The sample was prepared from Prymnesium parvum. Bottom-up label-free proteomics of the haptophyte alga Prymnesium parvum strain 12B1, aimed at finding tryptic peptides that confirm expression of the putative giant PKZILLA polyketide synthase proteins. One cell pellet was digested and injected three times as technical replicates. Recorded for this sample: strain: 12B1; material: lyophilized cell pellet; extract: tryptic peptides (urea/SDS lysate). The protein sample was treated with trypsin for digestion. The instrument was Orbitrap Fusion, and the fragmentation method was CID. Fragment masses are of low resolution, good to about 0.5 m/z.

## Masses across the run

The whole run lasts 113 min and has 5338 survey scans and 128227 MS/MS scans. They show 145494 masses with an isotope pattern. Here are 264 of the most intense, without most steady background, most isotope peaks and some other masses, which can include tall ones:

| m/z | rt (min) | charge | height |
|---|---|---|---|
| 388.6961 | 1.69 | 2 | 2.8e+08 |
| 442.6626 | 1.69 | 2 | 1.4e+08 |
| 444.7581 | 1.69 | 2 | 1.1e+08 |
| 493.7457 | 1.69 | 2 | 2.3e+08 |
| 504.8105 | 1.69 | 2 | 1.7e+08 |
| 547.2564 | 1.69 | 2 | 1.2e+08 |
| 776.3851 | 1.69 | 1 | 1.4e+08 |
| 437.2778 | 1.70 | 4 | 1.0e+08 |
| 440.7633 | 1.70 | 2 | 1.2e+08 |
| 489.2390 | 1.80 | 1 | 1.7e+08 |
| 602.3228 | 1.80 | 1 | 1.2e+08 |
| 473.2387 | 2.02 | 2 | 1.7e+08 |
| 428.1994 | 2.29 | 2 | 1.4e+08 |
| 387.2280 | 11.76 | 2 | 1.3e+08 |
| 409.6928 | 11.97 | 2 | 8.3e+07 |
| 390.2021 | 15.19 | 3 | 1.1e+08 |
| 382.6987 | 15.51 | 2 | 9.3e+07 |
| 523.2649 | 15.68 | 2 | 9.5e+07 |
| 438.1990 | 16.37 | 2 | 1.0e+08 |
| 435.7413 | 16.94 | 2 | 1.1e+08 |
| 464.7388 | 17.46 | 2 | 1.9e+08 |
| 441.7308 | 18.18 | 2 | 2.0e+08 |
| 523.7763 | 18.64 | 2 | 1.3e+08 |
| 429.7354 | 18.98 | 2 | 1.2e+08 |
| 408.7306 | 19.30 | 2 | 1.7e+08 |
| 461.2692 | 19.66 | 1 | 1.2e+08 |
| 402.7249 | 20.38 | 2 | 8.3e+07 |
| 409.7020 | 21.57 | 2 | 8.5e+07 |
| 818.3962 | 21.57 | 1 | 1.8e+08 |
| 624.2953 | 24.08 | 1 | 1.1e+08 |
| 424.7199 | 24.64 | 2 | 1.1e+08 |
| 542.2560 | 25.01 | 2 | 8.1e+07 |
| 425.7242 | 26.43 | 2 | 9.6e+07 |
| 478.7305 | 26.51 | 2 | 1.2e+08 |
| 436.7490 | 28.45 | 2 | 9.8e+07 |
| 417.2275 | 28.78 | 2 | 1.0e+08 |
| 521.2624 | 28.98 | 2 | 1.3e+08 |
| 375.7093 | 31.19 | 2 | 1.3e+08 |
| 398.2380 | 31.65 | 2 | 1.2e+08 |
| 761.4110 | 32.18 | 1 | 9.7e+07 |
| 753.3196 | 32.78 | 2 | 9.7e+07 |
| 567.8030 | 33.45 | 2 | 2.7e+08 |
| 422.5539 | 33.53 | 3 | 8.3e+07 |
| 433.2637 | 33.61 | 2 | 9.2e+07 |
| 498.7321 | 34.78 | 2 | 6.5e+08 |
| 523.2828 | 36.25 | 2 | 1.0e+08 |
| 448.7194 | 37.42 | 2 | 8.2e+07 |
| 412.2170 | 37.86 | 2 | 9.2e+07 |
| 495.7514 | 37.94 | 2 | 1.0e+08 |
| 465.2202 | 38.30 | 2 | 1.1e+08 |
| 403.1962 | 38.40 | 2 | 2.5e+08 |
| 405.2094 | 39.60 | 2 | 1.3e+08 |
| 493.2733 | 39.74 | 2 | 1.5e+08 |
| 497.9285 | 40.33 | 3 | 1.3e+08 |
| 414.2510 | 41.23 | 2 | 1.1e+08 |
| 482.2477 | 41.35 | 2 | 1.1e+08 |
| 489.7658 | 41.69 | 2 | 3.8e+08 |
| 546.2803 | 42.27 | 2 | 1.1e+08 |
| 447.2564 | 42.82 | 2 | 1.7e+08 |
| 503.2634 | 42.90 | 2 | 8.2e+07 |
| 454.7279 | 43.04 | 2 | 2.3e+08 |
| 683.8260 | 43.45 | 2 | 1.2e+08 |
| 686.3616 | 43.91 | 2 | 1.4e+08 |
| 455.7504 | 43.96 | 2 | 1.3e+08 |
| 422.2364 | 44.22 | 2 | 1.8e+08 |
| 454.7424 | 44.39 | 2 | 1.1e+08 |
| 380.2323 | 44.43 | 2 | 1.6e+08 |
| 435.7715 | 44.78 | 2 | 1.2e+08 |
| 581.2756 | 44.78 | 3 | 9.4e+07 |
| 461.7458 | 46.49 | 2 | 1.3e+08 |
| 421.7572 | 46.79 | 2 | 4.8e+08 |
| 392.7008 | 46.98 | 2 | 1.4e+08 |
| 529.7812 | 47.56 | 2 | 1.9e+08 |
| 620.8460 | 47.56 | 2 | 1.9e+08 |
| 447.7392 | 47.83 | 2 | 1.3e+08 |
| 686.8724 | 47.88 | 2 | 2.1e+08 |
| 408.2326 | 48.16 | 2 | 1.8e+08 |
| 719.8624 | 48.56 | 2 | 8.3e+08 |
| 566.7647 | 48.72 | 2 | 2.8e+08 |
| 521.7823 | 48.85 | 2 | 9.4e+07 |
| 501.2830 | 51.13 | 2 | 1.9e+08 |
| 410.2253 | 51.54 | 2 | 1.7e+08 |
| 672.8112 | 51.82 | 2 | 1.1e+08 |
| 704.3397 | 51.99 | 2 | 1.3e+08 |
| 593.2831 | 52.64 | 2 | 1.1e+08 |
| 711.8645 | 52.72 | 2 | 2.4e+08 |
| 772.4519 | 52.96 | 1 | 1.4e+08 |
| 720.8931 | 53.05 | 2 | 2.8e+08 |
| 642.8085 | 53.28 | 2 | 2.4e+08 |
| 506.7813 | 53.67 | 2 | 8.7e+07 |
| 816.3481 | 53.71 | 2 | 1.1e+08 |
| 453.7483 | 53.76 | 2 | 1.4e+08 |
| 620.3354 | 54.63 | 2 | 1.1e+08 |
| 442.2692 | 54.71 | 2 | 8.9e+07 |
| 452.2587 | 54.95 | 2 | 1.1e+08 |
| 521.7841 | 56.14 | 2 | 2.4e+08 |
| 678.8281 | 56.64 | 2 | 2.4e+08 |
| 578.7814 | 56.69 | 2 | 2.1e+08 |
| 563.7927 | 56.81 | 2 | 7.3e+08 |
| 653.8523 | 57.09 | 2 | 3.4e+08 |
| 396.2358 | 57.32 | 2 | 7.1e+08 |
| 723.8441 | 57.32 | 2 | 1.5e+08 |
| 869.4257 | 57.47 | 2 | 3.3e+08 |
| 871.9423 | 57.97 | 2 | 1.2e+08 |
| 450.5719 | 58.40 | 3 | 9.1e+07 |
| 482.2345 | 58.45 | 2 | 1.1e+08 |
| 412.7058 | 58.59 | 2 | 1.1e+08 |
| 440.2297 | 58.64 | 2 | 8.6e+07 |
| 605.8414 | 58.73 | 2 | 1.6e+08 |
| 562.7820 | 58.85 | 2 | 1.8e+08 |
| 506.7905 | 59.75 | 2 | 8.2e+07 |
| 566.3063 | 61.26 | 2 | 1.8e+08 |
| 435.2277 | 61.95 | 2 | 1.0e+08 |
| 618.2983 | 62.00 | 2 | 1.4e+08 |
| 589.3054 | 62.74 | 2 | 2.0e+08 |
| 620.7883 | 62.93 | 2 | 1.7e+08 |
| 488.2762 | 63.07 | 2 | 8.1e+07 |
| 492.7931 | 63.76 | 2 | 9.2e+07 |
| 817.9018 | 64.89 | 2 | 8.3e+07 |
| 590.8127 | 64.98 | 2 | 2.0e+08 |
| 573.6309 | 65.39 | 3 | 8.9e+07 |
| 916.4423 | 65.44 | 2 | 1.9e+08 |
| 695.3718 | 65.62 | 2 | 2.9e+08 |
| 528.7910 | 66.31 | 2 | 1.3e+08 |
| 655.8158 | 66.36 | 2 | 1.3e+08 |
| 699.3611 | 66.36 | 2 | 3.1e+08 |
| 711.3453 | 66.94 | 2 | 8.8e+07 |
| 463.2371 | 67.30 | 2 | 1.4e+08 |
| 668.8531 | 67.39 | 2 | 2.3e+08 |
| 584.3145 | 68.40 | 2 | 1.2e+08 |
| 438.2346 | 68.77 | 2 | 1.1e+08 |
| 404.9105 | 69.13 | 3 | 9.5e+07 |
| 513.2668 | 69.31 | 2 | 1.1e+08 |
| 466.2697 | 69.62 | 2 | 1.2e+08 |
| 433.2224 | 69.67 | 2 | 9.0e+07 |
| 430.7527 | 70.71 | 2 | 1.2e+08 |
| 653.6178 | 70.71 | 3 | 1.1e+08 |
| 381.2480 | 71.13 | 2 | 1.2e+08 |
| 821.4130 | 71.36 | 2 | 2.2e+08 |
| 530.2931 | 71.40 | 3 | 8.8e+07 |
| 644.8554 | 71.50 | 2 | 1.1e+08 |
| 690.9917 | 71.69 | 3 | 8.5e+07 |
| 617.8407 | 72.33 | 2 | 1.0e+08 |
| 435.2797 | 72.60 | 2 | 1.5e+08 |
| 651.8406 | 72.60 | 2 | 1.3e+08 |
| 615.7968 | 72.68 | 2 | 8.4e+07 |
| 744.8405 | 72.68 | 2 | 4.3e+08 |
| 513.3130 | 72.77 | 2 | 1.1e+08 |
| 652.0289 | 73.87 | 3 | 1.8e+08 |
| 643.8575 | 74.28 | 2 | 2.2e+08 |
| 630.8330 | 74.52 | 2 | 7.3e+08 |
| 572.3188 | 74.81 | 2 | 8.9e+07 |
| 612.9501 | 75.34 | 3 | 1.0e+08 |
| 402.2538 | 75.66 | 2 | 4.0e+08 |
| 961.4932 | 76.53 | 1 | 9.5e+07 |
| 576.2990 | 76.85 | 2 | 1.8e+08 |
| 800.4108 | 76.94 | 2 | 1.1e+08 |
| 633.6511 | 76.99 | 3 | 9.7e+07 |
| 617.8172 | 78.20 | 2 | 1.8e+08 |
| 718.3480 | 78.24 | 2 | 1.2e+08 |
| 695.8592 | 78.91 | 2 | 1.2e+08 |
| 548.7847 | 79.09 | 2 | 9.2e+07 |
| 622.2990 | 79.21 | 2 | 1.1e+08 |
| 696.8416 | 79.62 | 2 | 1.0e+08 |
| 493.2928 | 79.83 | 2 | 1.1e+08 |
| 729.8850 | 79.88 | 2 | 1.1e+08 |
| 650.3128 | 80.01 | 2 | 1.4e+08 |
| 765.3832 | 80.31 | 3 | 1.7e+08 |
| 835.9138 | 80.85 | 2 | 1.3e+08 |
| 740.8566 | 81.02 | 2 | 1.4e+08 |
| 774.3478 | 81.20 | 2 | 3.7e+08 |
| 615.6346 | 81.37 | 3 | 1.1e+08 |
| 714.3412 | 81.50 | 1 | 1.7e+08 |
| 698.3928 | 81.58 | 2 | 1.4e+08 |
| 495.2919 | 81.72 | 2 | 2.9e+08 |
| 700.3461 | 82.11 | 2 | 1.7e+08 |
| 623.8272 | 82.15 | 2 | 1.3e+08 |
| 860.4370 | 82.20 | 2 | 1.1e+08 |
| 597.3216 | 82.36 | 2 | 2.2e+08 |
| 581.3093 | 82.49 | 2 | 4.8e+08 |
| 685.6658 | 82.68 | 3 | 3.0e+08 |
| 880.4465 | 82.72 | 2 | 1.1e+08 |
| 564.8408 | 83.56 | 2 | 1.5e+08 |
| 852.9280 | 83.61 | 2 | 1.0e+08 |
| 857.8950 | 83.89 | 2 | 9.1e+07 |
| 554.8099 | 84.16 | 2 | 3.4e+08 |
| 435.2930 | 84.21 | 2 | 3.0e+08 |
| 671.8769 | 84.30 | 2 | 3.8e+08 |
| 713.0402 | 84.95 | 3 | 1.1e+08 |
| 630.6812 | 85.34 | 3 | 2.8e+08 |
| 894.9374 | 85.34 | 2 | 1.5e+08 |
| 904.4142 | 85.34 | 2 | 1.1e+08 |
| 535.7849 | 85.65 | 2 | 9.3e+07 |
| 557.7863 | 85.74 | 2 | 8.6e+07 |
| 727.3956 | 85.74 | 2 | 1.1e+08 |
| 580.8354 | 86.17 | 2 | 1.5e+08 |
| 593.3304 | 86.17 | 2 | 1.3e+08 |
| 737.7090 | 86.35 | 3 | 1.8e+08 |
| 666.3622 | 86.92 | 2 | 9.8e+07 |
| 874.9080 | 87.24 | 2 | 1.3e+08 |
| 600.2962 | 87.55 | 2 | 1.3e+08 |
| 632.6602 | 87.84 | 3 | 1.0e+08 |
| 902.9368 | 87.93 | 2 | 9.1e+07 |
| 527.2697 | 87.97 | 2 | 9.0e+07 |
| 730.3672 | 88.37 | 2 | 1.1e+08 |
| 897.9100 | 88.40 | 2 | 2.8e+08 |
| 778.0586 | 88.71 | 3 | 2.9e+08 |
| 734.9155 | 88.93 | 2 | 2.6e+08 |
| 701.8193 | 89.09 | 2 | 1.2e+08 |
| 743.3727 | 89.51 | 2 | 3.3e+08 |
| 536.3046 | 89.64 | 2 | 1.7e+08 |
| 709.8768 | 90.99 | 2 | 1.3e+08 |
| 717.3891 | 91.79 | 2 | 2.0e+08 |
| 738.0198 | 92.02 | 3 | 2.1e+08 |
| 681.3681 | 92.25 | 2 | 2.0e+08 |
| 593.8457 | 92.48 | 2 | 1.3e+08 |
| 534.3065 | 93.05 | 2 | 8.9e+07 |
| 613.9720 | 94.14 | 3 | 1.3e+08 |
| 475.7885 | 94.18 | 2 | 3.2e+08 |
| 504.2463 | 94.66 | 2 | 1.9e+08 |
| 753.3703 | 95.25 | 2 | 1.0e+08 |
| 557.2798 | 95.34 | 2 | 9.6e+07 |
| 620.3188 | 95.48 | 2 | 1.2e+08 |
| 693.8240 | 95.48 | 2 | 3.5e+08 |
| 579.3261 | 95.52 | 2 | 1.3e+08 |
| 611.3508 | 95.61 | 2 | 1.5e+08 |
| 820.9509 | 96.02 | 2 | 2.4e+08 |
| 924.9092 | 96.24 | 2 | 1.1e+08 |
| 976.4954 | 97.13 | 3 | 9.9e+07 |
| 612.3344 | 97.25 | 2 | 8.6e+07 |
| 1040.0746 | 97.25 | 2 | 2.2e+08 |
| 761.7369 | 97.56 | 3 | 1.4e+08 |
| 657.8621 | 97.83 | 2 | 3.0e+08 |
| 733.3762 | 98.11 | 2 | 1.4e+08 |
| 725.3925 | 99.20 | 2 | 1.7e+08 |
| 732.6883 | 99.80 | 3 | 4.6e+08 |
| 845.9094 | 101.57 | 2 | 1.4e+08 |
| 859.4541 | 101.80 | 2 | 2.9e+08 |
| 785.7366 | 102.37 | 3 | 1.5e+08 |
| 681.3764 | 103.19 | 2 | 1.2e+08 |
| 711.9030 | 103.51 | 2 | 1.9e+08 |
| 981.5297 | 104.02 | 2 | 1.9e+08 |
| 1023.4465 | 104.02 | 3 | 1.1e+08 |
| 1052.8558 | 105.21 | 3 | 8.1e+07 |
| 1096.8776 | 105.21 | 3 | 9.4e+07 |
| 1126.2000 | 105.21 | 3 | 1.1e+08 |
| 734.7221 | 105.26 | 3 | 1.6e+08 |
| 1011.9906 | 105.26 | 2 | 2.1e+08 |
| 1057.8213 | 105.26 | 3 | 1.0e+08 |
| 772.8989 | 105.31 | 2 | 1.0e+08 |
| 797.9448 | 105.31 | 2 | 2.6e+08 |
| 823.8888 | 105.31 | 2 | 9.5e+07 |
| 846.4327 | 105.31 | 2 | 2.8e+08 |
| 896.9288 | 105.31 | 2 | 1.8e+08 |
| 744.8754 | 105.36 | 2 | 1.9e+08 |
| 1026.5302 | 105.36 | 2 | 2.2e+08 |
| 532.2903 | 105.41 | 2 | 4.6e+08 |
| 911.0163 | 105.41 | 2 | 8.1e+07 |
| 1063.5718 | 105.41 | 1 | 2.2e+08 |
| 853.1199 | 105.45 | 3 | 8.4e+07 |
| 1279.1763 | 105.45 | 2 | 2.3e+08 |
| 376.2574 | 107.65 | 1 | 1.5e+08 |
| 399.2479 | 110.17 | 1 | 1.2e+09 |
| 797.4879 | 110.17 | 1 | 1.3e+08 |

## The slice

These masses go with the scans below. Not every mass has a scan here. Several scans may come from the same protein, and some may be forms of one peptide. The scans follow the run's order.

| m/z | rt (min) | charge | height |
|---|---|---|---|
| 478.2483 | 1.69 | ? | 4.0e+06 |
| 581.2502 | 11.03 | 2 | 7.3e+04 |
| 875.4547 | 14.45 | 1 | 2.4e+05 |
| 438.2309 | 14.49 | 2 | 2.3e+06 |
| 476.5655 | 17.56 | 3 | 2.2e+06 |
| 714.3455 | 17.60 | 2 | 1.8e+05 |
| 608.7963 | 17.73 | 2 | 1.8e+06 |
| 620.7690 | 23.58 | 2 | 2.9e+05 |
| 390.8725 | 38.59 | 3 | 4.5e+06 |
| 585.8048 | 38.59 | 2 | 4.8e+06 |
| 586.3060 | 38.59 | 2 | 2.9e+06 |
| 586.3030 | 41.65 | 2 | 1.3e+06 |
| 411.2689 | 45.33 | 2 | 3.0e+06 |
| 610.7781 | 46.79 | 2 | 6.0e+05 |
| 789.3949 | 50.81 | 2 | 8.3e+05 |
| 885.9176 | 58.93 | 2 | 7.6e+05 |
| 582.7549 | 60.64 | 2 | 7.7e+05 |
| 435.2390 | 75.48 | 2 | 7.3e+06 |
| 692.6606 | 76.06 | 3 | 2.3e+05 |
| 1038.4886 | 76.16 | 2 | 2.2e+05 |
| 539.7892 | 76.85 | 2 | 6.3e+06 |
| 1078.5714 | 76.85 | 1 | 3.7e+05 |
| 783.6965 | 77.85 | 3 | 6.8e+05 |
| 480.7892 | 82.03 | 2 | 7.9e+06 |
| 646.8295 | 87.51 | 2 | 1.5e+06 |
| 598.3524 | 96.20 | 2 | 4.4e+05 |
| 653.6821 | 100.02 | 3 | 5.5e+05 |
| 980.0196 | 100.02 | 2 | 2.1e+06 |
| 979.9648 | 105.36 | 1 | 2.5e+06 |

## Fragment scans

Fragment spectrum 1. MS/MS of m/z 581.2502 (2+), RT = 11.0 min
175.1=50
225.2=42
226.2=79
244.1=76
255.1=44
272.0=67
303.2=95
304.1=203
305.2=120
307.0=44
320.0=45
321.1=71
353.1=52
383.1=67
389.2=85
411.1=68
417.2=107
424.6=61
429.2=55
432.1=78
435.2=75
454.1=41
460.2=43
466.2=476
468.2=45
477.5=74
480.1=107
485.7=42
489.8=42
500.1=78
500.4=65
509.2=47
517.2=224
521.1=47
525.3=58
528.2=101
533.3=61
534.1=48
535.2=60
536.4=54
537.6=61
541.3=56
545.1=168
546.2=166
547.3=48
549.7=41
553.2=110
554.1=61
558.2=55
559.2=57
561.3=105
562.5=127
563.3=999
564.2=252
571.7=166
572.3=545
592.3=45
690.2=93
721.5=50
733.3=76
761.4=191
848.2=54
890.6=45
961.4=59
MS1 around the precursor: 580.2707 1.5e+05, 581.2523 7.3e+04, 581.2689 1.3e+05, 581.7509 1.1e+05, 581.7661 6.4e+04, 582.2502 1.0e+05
Peak identities: 175.1 [y1 +R] | 304.1 [y2 +E] | 432.1 [y3 +Q] | 561.3 [y4 +E] | 690.2 [y5 +E] | 761.4 [y6 +A] | 961.4 [y8 +AE] | 517.2 [y9(2+) +A] | 272.0 [b3 +EAA] | 383.1 [b4-18] | 454.1 [b5-18] | 244.1 [a3] | 572.3 [parent-18(2+)]
Sequence: EAAEAEEQER - 99%
From: UBX domain-containing protein (AB1Y20_004047, A0AB34J8J4)

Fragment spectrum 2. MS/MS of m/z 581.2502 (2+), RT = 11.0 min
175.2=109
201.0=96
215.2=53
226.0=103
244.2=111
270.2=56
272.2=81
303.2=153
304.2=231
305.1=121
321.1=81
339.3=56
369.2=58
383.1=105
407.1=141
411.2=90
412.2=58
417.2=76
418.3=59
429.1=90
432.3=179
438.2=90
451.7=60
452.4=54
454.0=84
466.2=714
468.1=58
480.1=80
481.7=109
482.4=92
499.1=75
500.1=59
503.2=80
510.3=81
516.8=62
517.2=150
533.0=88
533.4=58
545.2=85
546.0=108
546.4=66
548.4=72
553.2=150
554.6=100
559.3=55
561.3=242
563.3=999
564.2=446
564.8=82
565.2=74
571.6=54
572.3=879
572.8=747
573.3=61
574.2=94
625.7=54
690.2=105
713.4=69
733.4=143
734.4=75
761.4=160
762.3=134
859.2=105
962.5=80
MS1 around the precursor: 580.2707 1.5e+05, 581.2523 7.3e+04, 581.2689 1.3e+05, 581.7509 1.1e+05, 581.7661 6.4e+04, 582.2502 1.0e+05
The same precursor as scan 1 and at about the same time. Shared peaks include that scan's b3, y1, y2, y3, y4, y5, y6 and y9(2+).
Peak identities: 175.2 [y1 +R] | 304.2 [y2 +E] | 432.3 [y3 +Q] | 561.3 [y4 +E] | 690.2 [y5 +E] | 761.4 [y6 +A] | 516.8 [y9(2+) +AAE] | 201.0 [b2 +EA] | 272.2 [b3 +A] | 383.1 [b4-18] | 244.2 [a3] | 572.3 [parent-18(2+)]
Sequence: EAAEAEEQER - 99%
From: UBX domain-containing protein (AB1Y20_004047, A0AB34J8J4)

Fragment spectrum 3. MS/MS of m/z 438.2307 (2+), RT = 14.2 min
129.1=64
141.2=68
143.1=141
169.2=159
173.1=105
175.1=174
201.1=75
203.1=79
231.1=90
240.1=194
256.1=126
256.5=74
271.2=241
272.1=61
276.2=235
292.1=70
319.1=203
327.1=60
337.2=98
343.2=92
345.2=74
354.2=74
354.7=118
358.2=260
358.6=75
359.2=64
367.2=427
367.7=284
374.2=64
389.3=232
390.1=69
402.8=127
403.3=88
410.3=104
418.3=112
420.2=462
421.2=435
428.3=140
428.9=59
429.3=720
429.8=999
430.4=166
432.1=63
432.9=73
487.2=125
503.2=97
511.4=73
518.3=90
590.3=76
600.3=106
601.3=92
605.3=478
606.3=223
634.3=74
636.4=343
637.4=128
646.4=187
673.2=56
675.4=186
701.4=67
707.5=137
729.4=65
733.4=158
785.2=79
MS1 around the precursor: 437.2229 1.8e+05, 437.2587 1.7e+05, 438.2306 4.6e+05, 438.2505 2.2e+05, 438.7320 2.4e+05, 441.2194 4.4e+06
Peak identities: 175.1 [y1 +R] | 276.2 [y2 +T] | 389.3 [y3 +L] | 518.3 [y4 +E] | 605.3 [y5 +S] | 733.4 [y6 +Q] | 367.2 [y6(2+)] | 402.8 [y7(2+) +A] | 143.1 [b2 +AA] | 271.2 [b3 +Q] | 358.2 [b4 +S] | 487.2 [b5 +E] | 600.3 [b6 +L] | 701.4 [b7 +T] | 429.3 [parent-18(2+)] | 390.1 [y3 isotope] | 606.3 [y5 isotope]
Sequence: AAQSELTR - 99%
From: Uncharacterized protein (AB1Y20_016215, A0AB34ICN8)

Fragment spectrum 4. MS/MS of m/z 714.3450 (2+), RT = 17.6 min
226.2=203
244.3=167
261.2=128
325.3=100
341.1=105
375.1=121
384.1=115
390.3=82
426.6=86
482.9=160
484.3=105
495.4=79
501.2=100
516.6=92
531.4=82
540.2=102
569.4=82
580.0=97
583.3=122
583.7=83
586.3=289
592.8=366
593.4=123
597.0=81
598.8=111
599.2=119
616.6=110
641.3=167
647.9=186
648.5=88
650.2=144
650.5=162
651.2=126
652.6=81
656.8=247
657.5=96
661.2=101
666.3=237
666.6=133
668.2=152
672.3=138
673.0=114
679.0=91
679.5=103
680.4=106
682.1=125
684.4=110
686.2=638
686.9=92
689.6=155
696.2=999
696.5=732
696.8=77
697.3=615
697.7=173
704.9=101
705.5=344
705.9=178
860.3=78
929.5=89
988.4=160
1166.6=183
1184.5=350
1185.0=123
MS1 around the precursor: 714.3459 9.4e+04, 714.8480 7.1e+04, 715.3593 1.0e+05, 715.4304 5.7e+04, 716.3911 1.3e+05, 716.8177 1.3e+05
Peak identities: 666.3 [y6] | 860.3 [y8 +GH] | 988.4 [y9 +Q] | 1184.5 [y11 +PV] | 592.8 [y11(2+)] | 244.3 [b2 +DK] | 341.1 [b3 +P] | 1166.6 [b11] | 501.2 [y5-18] | 540.2 [a5] | 705.5 [parent-18(2+)]
Sequence: DKPVQGHFGAEDK - 99%
From: PX domain-containing protein (AB1Y20_007771, A0AB34IUT6)

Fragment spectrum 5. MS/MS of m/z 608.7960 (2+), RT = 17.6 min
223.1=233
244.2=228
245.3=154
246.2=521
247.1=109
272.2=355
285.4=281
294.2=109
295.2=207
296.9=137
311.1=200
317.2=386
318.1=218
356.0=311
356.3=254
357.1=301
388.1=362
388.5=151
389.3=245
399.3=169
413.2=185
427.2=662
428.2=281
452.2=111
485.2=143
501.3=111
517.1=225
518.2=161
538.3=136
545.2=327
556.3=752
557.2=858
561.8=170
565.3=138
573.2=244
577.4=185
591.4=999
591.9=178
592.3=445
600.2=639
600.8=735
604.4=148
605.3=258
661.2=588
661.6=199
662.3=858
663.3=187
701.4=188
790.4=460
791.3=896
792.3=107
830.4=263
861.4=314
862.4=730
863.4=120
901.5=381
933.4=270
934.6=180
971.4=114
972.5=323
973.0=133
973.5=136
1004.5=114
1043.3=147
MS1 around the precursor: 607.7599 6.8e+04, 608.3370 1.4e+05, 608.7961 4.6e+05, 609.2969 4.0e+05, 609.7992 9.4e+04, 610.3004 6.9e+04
Peak identities: 246.2 [y2 +AR] | 317.2 [y3 +A] | 388.1 [y4 +A] | 517.1 [y5 +E] | 604.4 [y6 +S] | 661.2 [y7 +G] | 790.4 [y8 +E] | 861.4 [y9 +A] | 356.3 [b5] | 427.2 [b6 +A] | 556.3 [b7 +E] | 971.4 [b12] | 538.3 [b7-18]
Sequence: AAAAAAEGSEAAAR - 99%
From: Uncharacterized protein (AB1Y20_016215, A0AB34ICN8)

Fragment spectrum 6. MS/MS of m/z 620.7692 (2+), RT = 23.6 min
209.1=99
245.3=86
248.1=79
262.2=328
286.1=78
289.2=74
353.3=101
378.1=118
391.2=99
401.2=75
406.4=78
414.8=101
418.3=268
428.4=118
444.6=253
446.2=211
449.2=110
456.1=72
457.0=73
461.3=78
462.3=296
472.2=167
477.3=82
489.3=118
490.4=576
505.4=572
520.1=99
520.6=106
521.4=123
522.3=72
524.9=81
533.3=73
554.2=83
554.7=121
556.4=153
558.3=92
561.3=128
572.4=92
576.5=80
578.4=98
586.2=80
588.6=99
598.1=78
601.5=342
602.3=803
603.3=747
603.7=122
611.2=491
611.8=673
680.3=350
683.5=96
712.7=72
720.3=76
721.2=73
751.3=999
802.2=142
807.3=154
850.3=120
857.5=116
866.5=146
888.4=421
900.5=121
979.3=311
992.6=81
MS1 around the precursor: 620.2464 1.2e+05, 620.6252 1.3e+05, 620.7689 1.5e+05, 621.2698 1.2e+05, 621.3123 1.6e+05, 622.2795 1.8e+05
Peak identities: 262.2 [y2 +SR] | 391.2 [y3 +E] | 680.3 [y5 +C[Carbamidomethyl]E] | 751.3 [y6 +A] | 888.4 [y7 +H] | 353.3 [b4] | 561.3 [b6 +HA] | 850.3 [b8 +C[Carbamidomethyl]E] | 979.3 [b9 +E] | 472.2 [b5-18] | 462.3 [a5] | 533.3 [a6] | 490.4 [b5 or b9(2+)] | 611.8 [parent-18(2+)]
Sequence: [Gln->pyro-Glu]-QAAVHAC[Carbamidomethyl]EESR - 99%
From: Uncharacterized protein (AB1Y20_016215, A0AB34ICN8)

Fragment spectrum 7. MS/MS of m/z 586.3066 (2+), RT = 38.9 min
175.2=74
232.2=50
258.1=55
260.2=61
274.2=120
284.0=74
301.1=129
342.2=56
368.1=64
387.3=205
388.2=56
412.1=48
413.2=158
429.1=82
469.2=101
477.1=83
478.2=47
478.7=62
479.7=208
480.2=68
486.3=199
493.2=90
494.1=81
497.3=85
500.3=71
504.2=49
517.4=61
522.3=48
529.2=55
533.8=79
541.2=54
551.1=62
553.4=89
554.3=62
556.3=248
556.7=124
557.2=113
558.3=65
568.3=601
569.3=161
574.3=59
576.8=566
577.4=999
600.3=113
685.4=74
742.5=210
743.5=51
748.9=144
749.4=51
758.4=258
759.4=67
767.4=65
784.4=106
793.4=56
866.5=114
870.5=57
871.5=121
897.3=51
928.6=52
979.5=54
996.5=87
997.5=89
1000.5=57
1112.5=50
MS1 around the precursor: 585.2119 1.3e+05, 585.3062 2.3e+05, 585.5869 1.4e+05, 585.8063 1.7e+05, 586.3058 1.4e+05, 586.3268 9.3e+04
Peak identities: 175.2 [y1 +R] | 274.2 [y2 +V] | 387.3 [y3 +L] | 486.3 [y4 +V] | 685.4 [y7 +GAA] | 742.5 [y8 +G] | 871.5 [y9 +Q[Deamidated]] | 1000.5 [y10 +E] | 301.1 [b3 +GNE] | 997.5 [b11] | 284.0 [b3-17] | 412.1 [b4-18] | 413.2 [b4-17] | 469.2 [b5-18] | 767.4 [b9-18] | 979.5 [b11-18] | 870.5 [a10] | 577.4 [parent-18(2+)] | 388.2 [y3 isotope] | 743.5 [y8 isotope]
Sequence: GNEQ[Deamidated]GGAAVLVR - 50%; else GNEQGGAAVLVR isolated at M+1 - 35%; else GN[Deamidated]EQGGAAVLVR - 5%
From: Kinesin motor domain-containing protein (AB1Y20_000718, A0AB34K5L5)

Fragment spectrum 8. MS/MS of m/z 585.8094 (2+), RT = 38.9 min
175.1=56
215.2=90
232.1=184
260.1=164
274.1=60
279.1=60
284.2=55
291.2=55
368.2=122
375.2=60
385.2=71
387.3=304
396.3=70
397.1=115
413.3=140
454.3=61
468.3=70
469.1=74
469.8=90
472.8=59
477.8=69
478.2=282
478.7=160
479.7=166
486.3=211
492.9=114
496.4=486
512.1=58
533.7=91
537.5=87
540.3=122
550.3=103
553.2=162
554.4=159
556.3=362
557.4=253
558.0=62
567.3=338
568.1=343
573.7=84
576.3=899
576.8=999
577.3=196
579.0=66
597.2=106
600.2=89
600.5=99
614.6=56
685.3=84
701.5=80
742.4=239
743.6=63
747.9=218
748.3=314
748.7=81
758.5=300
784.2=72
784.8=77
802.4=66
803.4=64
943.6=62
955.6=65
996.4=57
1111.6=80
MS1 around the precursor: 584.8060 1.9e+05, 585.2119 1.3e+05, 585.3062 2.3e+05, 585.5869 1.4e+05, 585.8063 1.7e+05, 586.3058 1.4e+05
Peak identities: 175.1 [y1 +R] | 274.1 [y2 +V] | 387.3 [y3 +L] | 486.3 [y4 +V] | 557.4 [y5 +A] | 742.4 [y8 +GGA] | 685.3 [b8] | 996.4 [b11 +VLV] | 540.3 [y5-17] | 284.2 [b3-17] | 469.1 [b5-17] | 597.2 [b7-17] | 576.8 [parent-18(2+)] | 743.6 [y8 isotope]
Sequence: GNEQGGAAVLVR - 99%
From: Kinesin motor domain-containing protein (AB1Y20_000718, A0AB34K5L5)

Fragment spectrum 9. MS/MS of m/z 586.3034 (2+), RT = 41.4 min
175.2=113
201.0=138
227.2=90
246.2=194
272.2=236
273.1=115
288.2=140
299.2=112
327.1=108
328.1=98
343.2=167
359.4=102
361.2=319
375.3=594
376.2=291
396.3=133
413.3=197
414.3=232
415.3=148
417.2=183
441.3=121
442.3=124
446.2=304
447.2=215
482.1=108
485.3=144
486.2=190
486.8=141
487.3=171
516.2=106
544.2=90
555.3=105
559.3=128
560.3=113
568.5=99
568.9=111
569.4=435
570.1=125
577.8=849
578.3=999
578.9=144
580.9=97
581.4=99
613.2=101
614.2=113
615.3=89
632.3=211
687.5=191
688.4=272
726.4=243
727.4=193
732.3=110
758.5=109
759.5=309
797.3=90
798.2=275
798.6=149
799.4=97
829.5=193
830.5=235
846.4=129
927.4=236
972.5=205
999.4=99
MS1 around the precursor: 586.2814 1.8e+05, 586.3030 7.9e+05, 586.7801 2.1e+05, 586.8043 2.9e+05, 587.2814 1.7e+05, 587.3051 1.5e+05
Peak identities: 175.2 [y1 +R] | 246.2 [y2 +A] | 375.3 [y3 +E] | 446.2 [y4 +A] | 559.3 [y5 +L] | 687.5 [y6 +Q] | 758.5 [y7 +A] | 829.5 [y8 +A] | 201.0 [b2 +AE] | 272.2 [b3 +A] | 343.2 [b4 +A] | 414.3 [b5 +A] | 485.3 [b6 +A] | 726.4 [b8 +QL] | 396.3 [b5-18] | 578.3 [parent-17(2+)]
Sequence: AEAAAAQLAEAR - 99%
From: Uncharacterized protein (AB1Y20_016215, A0AB34ICN8)

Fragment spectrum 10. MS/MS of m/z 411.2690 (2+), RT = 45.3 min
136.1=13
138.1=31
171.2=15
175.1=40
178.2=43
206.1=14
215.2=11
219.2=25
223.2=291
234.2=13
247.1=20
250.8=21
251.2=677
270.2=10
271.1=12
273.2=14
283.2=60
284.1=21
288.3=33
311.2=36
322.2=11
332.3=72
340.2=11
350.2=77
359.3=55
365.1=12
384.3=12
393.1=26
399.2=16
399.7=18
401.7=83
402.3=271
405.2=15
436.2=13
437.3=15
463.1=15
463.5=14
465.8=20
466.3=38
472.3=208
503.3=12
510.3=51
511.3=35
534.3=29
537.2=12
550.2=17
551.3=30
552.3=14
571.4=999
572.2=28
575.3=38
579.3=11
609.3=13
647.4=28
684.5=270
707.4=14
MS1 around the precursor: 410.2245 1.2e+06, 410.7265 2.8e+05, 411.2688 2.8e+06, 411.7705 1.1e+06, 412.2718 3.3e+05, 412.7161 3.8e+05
Peak identities: 175.1 [y1 +R] | 288.3 [y2 +I] | 359.3 [y3 +A] | 472.3 [y4 +L] | 571.4 [y5 +V] | 684.5 [y6 +L] | 251.2 [b2 +HL] | 350.2 [b3 +V] | 534.3 [b5 +LA] | 647.4 [b6 +I] | 332.3 [b3-18] | 223.2 [a2] | 402.3 [parent-18(2+)]
Sequence: HLVLAIR - 70%; else HLVLALR - 25%
From: Virilizer N-terminal domain-containing protein (AB1Y20_012251, A0AB34IRK9)

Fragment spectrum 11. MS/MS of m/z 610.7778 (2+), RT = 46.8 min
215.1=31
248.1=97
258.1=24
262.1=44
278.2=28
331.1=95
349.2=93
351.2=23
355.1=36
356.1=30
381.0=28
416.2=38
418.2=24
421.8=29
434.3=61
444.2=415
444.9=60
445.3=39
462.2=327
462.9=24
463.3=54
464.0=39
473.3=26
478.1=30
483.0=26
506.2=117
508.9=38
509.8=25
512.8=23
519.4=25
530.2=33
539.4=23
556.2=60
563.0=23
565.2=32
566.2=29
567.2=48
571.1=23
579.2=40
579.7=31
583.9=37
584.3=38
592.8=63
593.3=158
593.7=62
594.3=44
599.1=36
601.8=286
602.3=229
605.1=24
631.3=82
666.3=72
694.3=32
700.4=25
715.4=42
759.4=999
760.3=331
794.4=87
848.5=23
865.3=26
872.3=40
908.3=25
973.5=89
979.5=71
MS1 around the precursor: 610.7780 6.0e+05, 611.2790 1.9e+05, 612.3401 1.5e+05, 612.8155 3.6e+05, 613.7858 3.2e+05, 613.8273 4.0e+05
Peak identities: 262.1 [y2 +SR] | 506.2 [y4 +ED] | 759.4 [y7 +PGV] | 973.5 [y9 +TI] | 248.1 [b2 +SC[Carbamidomethyl]] | 349.2 [b3 +T] | 462.2 [b4 +I] | 715.4 [b7 +PGV] | 331.1 [b3-18] | 444.2 [b4-18] | 434.3 [a4] | 601.8 [parent-18(2+)] | 760.3 [y7 isotope]
Sequence: SC[Carbamidomethyl]TIPGVEDSR - 95%
From: Uncharacterized protein (AB1Y20_017093, A0AB34ICJ8)

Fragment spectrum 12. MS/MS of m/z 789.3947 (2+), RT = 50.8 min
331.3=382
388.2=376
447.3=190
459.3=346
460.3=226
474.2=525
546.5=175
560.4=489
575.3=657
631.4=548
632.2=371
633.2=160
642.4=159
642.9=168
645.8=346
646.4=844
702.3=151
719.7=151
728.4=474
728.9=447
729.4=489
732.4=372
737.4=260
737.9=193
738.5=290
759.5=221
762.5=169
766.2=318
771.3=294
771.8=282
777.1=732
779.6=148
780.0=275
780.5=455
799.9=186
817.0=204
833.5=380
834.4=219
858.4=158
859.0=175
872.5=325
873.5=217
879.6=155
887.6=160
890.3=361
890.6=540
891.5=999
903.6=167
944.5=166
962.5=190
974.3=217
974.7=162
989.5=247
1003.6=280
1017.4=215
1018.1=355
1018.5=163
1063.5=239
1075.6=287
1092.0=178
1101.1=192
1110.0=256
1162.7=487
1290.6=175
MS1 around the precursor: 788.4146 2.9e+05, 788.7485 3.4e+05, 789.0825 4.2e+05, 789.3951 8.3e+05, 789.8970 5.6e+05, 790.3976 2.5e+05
Peak identities: 474.2 [y6] | 575.3 [y7 +T] | 646.4 [y8 +A] | 759.5 [y9 +I] | 887.6 [y10 +Q] | 974.3 [y11 +S] | 1075.6 [y12 +T] | 1162.7 [y13 +S] | 1290.6 [y14 +Q] | 645.8 [y14(2+)] | 1003.6 [b9] | 388.2 [a3] | 780.5 [parent-18(2+)]
Sequence: WTQSTSQIATGGGVGK - 99%
From: Serine incorporator (AB1Y20_015436, A0AB34JXW6)

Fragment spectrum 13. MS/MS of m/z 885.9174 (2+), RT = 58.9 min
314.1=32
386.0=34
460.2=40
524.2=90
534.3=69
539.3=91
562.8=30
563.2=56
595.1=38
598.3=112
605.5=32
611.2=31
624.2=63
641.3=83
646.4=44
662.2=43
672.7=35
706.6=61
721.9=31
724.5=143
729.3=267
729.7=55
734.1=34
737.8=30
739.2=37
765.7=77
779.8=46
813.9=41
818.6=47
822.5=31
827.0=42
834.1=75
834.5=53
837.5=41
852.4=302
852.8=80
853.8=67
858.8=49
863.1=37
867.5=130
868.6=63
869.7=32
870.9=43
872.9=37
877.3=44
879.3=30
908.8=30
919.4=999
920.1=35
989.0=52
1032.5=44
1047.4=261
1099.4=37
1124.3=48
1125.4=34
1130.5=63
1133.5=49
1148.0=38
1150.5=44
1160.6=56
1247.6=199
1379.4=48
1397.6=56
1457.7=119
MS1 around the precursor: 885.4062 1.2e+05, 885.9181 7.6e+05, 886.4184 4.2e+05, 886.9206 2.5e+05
Peak identities: 534.3 [y5] | 662.2 [y7 +GA] | 919.4 [y9 +PC[Carbamidomethyl]] | 460.2 [y9(2+)] | 1047.4 [y10 +Q] | 1160.6 [y11 +L] | 1247.6 [y12 +S] | 1457.7 [y14 +PL] | 729.3 [y14(2+)] | 314.1 [b4] | 724.5 [b8] | 852.4 [b9 +Q] | 1397.6 [b14] | 834.5 [b9-18] | 524.2 [b6 or y10(2+)]
Sequence: GGAQPLSLQPC[Carbamidomethyl]GAC[Carbamidomethyl]GAAR - 99%
From: Uncharacterized protein (AB1Y20_016215, A0AB34ICN8)

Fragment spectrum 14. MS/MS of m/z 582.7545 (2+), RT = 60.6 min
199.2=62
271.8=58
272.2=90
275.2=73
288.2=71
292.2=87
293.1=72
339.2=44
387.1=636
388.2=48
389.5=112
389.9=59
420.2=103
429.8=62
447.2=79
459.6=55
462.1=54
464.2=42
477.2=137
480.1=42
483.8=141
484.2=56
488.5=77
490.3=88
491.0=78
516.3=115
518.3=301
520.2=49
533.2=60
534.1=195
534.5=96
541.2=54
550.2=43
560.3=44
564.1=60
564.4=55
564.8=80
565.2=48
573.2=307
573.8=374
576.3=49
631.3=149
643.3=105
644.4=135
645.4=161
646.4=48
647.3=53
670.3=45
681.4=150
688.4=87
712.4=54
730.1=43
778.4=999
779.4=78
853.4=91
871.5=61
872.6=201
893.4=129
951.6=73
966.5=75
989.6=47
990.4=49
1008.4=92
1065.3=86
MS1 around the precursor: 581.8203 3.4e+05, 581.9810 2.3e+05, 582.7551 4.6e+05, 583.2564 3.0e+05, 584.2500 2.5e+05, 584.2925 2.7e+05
Peak identities: 420.2 [y4] | 477.2 [y5 +G] | 681.4 [y7 +FG] | 778.4 [y8 +P] | 893.4 [y9 +D] | 447.2 [y9(2+)] | 1008.4 [y10 +D] | 1065.3 [y11 +G] | 272.2 [b3 +VGD] | 387.1 [b4 +D] | 484.2 [b5 +P] | 631.3 [b6 +F] | 688.4 [b7 +G] | 288.2 [y2-18] | 670.3 [b7-18] | 573.8 [parent-18(2+)] | 388.2 [b4 isotope] | 779.4 [y8 isotope]
Sequence: VGDDPFGGGGMR - 99%
From: Uncharacterized protein (AB1Y20_017093, A0AB34ICJ8)

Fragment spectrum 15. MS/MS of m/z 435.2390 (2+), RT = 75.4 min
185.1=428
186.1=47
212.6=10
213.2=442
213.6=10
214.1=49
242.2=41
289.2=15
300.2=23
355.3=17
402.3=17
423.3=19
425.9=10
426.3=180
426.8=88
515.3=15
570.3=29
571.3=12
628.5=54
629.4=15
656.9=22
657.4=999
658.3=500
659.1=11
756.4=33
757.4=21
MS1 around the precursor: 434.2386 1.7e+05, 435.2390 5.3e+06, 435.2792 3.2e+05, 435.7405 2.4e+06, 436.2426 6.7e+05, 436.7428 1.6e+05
Peak identities: 423.3 [y3 +FEK] | 570.3 [y4 +F] | 657.4 [y5 +S] | 756.4 [y6 +V] | 213.2 [b2 +LV] | 300.2 [b3 +S] | 185.1 [a2] | 426.3 [parent-18(2+)] | 571.3 [y4 isotope] | 658.3 [y5 isotope] | 757.4 [y6 isotope]
Sequence: LVSFFEK - 98%
From: PX domain-containing protein (AB1Y20_007771, A0AB34IUT6)

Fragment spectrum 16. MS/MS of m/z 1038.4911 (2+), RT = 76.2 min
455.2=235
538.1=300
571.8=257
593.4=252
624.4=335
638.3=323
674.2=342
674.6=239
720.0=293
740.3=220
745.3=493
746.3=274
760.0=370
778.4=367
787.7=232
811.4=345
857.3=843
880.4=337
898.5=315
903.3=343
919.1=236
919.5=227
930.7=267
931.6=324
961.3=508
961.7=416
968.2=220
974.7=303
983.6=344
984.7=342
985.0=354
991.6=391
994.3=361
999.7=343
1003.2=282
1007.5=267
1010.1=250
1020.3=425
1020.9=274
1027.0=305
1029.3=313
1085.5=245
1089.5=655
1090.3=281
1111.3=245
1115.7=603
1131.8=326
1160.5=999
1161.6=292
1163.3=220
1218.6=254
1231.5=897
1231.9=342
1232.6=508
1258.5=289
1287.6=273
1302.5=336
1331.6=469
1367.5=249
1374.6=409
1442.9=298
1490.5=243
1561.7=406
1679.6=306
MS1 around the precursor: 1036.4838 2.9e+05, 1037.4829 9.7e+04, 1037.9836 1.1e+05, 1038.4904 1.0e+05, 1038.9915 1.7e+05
Peak identities: 674.2 [y6] | 745.3 [y7 +A] | 961.3 [y9 +SE] | 1089.5 [y10 +Q] | 1160.5 [y11 +A] | 1231.5 [y12 +A] | 1302.5 [y13 +A] | 1490.5 [y15 +ST] | 1561.7 [y16 +A] | 1003.2 [y20(2+)] | 1331.6 [b14] | 571.8 [y11-18(2+)] | 1029.3 [parent-18(2+)] | 1161.6 [y11 isotope]
Sequence: ANSLEASTAAAQSEAGLAEER - 99%
From: Uncharacterized protein (AB1Y20_016215, A0AB34ICN8)

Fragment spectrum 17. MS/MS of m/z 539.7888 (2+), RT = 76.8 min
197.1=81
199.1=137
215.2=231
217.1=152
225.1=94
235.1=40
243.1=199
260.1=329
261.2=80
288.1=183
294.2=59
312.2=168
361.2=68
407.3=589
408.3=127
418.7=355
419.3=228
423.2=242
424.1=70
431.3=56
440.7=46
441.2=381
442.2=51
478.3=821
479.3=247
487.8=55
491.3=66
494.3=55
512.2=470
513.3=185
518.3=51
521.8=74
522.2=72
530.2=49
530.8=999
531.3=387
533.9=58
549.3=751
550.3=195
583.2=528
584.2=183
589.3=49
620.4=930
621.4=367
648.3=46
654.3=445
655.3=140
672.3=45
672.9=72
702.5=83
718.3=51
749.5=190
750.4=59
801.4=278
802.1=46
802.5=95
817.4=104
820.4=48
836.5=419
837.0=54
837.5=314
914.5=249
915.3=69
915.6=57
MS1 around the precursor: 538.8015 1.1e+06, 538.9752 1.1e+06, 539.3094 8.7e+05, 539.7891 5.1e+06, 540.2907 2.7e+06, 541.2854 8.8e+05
Peak identities: 260.1 [y2 +LK] | 407.3 [y3 +F] | 478.3 [y4 +A] | 549.3 [y5 +A] | 620.4 [y6 +A] | 749.5 [y7 +E] | 836.5 [y8 +S] | 418.7 [y8(2+)] | 243.1 [b2 +EI] | 530.2 [b5 +SEA] | 672.3 [b7 +AA] | 225.1 [b2-18] | 312.2 [b3-18] | 441.2 [b4-18] | 512.2 [b5-18] | 654.3 [b7-18] | 801.4 [b8-18] | 914.5 [b9-18] | 215.2 [a2] | 431.3 [a4] | 530.8 [parent-18(2+)] | 408.3 [y3 isotope] | 479.3 [y4 isotope] | 513.3 [b5-18 isotope] | 550.3 [y5 isotope] | 621.4 [y6 isotope] | 655.3 [b7-18 isotope] | 750.4 [y7 isotope]
Sequence: EISEAAAFLK - 99%
From: PX domain-containing protein (AB1Y20_007771, A0AB34IUT6)

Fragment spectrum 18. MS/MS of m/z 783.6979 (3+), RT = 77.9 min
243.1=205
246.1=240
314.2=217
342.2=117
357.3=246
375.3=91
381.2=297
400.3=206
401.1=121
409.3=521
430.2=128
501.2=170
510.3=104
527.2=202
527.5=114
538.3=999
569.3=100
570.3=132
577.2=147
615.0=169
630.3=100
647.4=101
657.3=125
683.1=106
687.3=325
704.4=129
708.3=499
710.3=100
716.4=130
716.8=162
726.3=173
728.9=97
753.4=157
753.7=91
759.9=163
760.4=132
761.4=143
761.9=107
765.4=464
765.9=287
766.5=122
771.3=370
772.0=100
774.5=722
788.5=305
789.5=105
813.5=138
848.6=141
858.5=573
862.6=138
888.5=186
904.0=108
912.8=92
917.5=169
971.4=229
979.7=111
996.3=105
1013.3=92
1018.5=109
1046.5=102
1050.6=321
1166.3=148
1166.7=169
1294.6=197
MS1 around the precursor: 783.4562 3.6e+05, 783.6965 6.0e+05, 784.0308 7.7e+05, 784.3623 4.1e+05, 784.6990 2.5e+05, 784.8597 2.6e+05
Peak identities: nothing assigned
Sequence: no reliable match

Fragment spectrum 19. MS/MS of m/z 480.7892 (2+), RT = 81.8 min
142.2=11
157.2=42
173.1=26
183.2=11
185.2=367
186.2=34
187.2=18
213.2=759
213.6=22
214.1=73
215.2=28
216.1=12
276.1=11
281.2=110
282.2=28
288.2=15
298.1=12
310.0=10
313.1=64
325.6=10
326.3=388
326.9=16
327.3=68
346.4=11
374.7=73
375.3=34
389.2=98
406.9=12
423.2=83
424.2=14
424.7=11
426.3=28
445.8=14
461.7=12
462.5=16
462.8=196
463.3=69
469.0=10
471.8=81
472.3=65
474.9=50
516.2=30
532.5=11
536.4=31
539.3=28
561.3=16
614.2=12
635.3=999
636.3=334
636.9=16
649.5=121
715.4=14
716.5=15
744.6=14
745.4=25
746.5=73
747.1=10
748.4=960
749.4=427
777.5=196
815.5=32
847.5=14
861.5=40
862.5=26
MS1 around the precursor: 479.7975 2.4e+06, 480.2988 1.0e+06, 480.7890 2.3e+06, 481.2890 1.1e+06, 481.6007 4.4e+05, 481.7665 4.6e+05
Peak identities: 423.2 [y3 +IYK] | 635.3 [y5 +PD] | 748.4 [y6 +I] | 374.7 [y6(2+)] | 861.5 [y7 +L] | 213.2 [b2 +VL] | 326.3 [b3 +I] | 185.2 [a2] | 471.8 [parent-18(2+)] | 424.2 [y3 isotope] | 636.3 [y5 isotope] | 749.4 [y6 isotope] | 862.5 [y7 isotope]
Sequence: VLIPDIYK - 98%
From: PX domain-containing protein (AB1Y20_007771, A0AB34IUT6)

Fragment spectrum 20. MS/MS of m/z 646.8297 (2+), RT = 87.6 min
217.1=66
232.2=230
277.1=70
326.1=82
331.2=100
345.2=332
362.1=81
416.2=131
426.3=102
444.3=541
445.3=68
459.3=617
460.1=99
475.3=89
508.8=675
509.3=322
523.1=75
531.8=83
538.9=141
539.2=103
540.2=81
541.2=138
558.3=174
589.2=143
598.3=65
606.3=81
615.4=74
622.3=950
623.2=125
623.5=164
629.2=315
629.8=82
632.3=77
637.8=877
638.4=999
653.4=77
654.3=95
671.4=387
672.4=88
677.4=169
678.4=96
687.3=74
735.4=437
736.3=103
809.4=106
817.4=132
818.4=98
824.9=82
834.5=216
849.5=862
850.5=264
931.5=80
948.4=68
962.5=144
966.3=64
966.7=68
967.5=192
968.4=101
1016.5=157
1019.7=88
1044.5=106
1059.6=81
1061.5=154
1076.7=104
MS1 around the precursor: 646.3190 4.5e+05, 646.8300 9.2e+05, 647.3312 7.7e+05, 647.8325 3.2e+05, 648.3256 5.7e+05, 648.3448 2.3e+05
Peak identities: 232.2 [y2 +GR] | 345.2 [y3 +L] | 459.3 [y4 +N] | 622.3 [y5 +Y] | 735.4 [y6 +L] | 849.5 [y7 +N] | 962.5 [y8 +L] | 1019.7 [y9 +G] | 1076.7 [y10 +G] | 538.9 [y10(2+)] | 217.1 [b2 +DT] | 331.2 [b4 +GG] | 444.3 [b5 +L] | 558.3 [b6 +N] | 671.4 [b7 +L] | 834.5 [b8 +Y] | 948.4 [b9 +N] | 1061.5 [b10 +L] | 1059.6 [y10-17] | 426.3 [b5-18] | 541.2 [b6-17] | 653.4 [b7-18] | 654.3 [b7-17] | 817.4 [b8-17] | 931.5 [b9-17] | 1044.5 [b10-17] | 416.2 [a5] | 637.8 [parent-18(2+)] | 445.3 [b5 isotope] | 460.1 [y4 isotope] | 623.2 [y5 isotope] | 672.4 [b7 isotope] | 736.3 [y6 isotope] | 850.5 [y7 isotope]
Sequence: DTGGLNLYNLGR - 99%
From: Ribosomal protein S18 (AB1Y20_019570, A0AB34JRE0)

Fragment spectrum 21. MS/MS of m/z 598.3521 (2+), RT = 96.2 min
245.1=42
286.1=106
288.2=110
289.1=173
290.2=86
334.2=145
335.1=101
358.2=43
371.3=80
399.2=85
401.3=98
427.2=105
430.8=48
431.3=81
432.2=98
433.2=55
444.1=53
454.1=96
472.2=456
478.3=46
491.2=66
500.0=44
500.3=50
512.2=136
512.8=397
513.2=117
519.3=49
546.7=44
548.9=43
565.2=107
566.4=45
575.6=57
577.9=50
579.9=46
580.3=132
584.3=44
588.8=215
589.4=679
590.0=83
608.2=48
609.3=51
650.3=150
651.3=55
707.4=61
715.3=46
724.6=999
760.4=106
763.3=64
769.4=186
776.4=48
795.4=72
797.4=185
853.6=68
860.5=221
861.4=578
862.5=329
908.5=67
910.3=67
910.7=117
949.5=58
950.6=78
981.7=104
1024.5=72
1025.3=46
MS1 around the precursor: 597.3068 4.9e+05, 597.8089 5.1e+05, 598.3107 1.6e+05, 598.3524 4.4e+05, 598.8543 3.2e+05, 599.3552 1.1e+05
Peak identities: 288.2 [y2 +LR] | 401.3 [y3 +L] | 724.6 [y6 +PLL] | 853.6 [y7 +E] | 910.7 [y8 +G] | 981.7 [y9 +A] | 548.9 [y10(2+) +D] | 286.1 [b3 +VDA] | 472.2 [b5 +GE] | 795.4 [b8 +PLL] | 908.5 [b9 +L] | 454.1 [b5-18] | 589.4 [parent-18(2+)]
Sequence: VDAGEPLLLLR - 99%
From: acetyl-CoA carboxylase (AB1Y20_000304, A0AB34K852)

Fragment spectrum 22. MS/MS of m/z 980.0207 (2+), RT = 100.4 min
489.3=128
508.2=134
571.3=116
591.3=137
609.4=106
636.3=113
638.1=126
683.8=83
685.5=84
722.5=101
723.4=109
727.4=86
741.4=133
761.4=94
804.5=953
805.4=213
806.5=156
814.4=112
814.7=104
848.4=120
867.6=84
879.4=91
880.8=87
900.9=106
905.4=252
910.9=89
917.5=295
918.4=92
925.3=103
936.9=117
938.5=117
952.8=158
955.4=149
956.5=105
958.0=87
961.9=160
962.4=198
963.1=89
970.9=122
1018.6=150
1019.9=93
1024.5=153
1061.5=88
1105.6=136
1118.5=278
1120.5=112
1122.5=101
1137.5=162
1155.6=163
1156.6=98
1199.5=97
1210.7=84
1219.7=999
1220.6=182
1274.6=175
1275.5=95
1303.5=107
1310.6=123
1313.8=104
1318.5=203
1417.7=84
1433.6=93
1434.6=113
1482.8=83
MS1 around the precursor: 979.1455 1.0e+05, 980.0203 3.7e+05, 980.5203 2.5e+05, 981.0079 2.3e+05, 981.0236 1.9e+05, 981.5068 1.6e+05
Peak identities: 489.3 [y5] | 636.3 [y6 +F] | 804.5 [y8 +PA] | 917.5 [y9 +I] | 1018.6 [y10 +T] | 1105.6 [y11 +S] | 1219.7 [y12 +N] | 1155.6 [b11] | 508.2 [b5-18] | 609.4 [b6-18] | 1024.5 [b10-18] | 805.4 [y8 isotope] | 918.4 [y9 isotope] | 1156.6 [b11 isotope] | 1220.6 [y12 isotope]
Sequence: PLESVTINSTIPAFVGGEK - 90%
From: PX domain-containing protein (AB1Y20_007771, A0AB34IUT6)

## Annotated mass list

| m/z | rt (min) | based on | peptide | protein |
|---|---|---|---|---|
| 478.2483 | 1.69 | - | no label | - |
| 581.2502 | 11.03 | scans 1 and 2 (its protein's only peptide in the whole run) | EAAEAEEQER | UBX domain-containing protein (A0AB34J8J4) (rests on one peptide) |
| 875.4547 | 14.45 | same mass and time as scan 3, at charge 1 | AAQSELTR | Uncharacterized protein (A0AB34ICN8) |
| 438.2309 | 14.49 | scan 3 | AAQSELTR | Uncharacterized protein (A0AB34ICN8) |
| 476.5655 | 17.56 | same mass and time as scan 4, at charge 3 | DKPVQGHFGAEDK | PX domain-containing protein (A0AB34IUT6) |
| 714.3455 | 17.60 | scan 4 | DKPVQGHFGAEDK | PX domain-containing protein (A0AB34IUT6) |
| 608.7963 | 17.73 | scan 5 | AAAAAAEGSEAAAR | Uncharacterized protein (A0AB34ICN8) |
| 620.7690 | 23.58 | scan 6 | [Gln->pyro-Glu]-QAAVHAC[Carbamidomethyl]EESR | Uncharacterized protein (A0AB34ICN8) |
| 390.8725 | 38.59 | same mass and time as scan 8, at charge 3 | GNEQGGAAVLVR | Kinesin motor domain-containing protein (A0AB34K5L5) |
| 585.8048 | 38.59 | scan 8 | GNEQGGAAVLVR | Kinesin motor domain-containing protein (A0AB34K5L5) |
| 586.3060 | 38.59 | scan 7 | GNEQ[Deamidated]GGAAVLVR (uncertain) | Kinesin motor domain-containing protein (A0AB34K5L5) |
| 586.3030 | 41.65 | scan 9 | AEAAAAQLAEAR | Uncharacterized protein (A0AB34ICN8) |
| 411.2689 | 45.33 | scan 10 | HLVLAIR (I or L uncertain) | Virilizer N-terminal domain-containing protein (A0AB34IRK9) |
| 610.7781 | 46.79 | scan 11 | SC[Carbamidomethyl]TIPGVEDSR | Uncharacterized protein (A0AB34ICJ8) |
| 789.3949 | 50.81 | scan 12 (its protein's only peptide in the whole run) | WTQSTSQIATGGGVGK | Serine incorporator (A0AB34JXW6) (rests on one peptide) |
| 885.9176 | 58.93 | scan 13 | GGAQPLSLQPC[Carbamidomethyl]GAC[Carbamidomethyl]GAAR | Uncharacterized protein (A0AB34ICN8) |
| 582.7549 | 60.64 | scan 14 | VGDDPFGGGGMR | Uncharacterized protein (A0AB34ICJ8) |
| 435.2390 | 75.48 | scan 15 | LVSFFEK | PX domain-containing protein (A0AB34IUT6) |
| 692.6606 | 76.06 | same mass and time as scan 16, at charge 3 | ANSLEASTAAAQSEAGLAEER | Uncharacterized protein (A0AB34ICN8) |
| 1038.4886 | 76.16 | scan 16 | ANSLEASTAAAQSEAGLAEER | Uncharacterized protein (A0AB34ICN8) |
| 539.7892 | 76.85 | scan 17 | EISEAAAFLK | PX domain-containing protein (A0AB34IUT6) |
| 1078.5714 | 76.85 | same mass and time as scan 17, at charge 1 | EISEAAAFLK | PX domain-containing protein (A0AB34IUT6) |
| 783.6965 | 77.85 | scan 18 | no label | - |
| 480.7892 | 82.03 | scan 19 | VLIPDIYK | PX domain-containing protein (A0AB34IUT6) |
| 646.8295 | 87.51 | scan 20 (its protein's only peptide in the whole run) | DTGGLNLYNLGR | Ribosomal protein S18 (A0AB34JRE0) (rests on one peptide) |
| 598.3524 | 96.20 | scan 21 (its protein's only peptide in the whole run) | VDAGEPLLLLR | acetyl-CoA carboxylase (A0AB34K852) (rests on one peptide) |
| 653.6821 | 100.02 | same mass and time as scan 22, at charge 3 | PLESVTINSTIPAFVGGEK | PX domain-containing protein (A0AB34IUT6) |
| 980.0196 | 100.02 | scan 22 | PLESVTINSTIPAFVGGEK | PX domain-containing protein (A0AB34IUT6) |
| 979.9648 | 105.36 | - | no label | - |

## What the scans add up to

- Scans 3, 5, 6, 9, 13 and 16: 6 peptides of Uncharacterized protein (AB1Y20_016215, A0AB34ICN8). These scans cover residues 239-256, 449-462, 600-607, 609-629, 634-644 and 793-804 of its 843 residues.
- Scans 4, 15, 17, 19 and 22: 5 peptides of PX domain-containing protein (AB1Y20_007771, A0AB34IUT6). These scans cover residues 289-307, 341-348, 373-382, 432-444 and 516-522 of its 525 residues.
- Scans 11 and 14: 2 peptides of Uncharacterized protein (AB1Y20_017093, A0AB34ICJ8). These scans cover residues 37-48 and 142-152 of its 399 residues.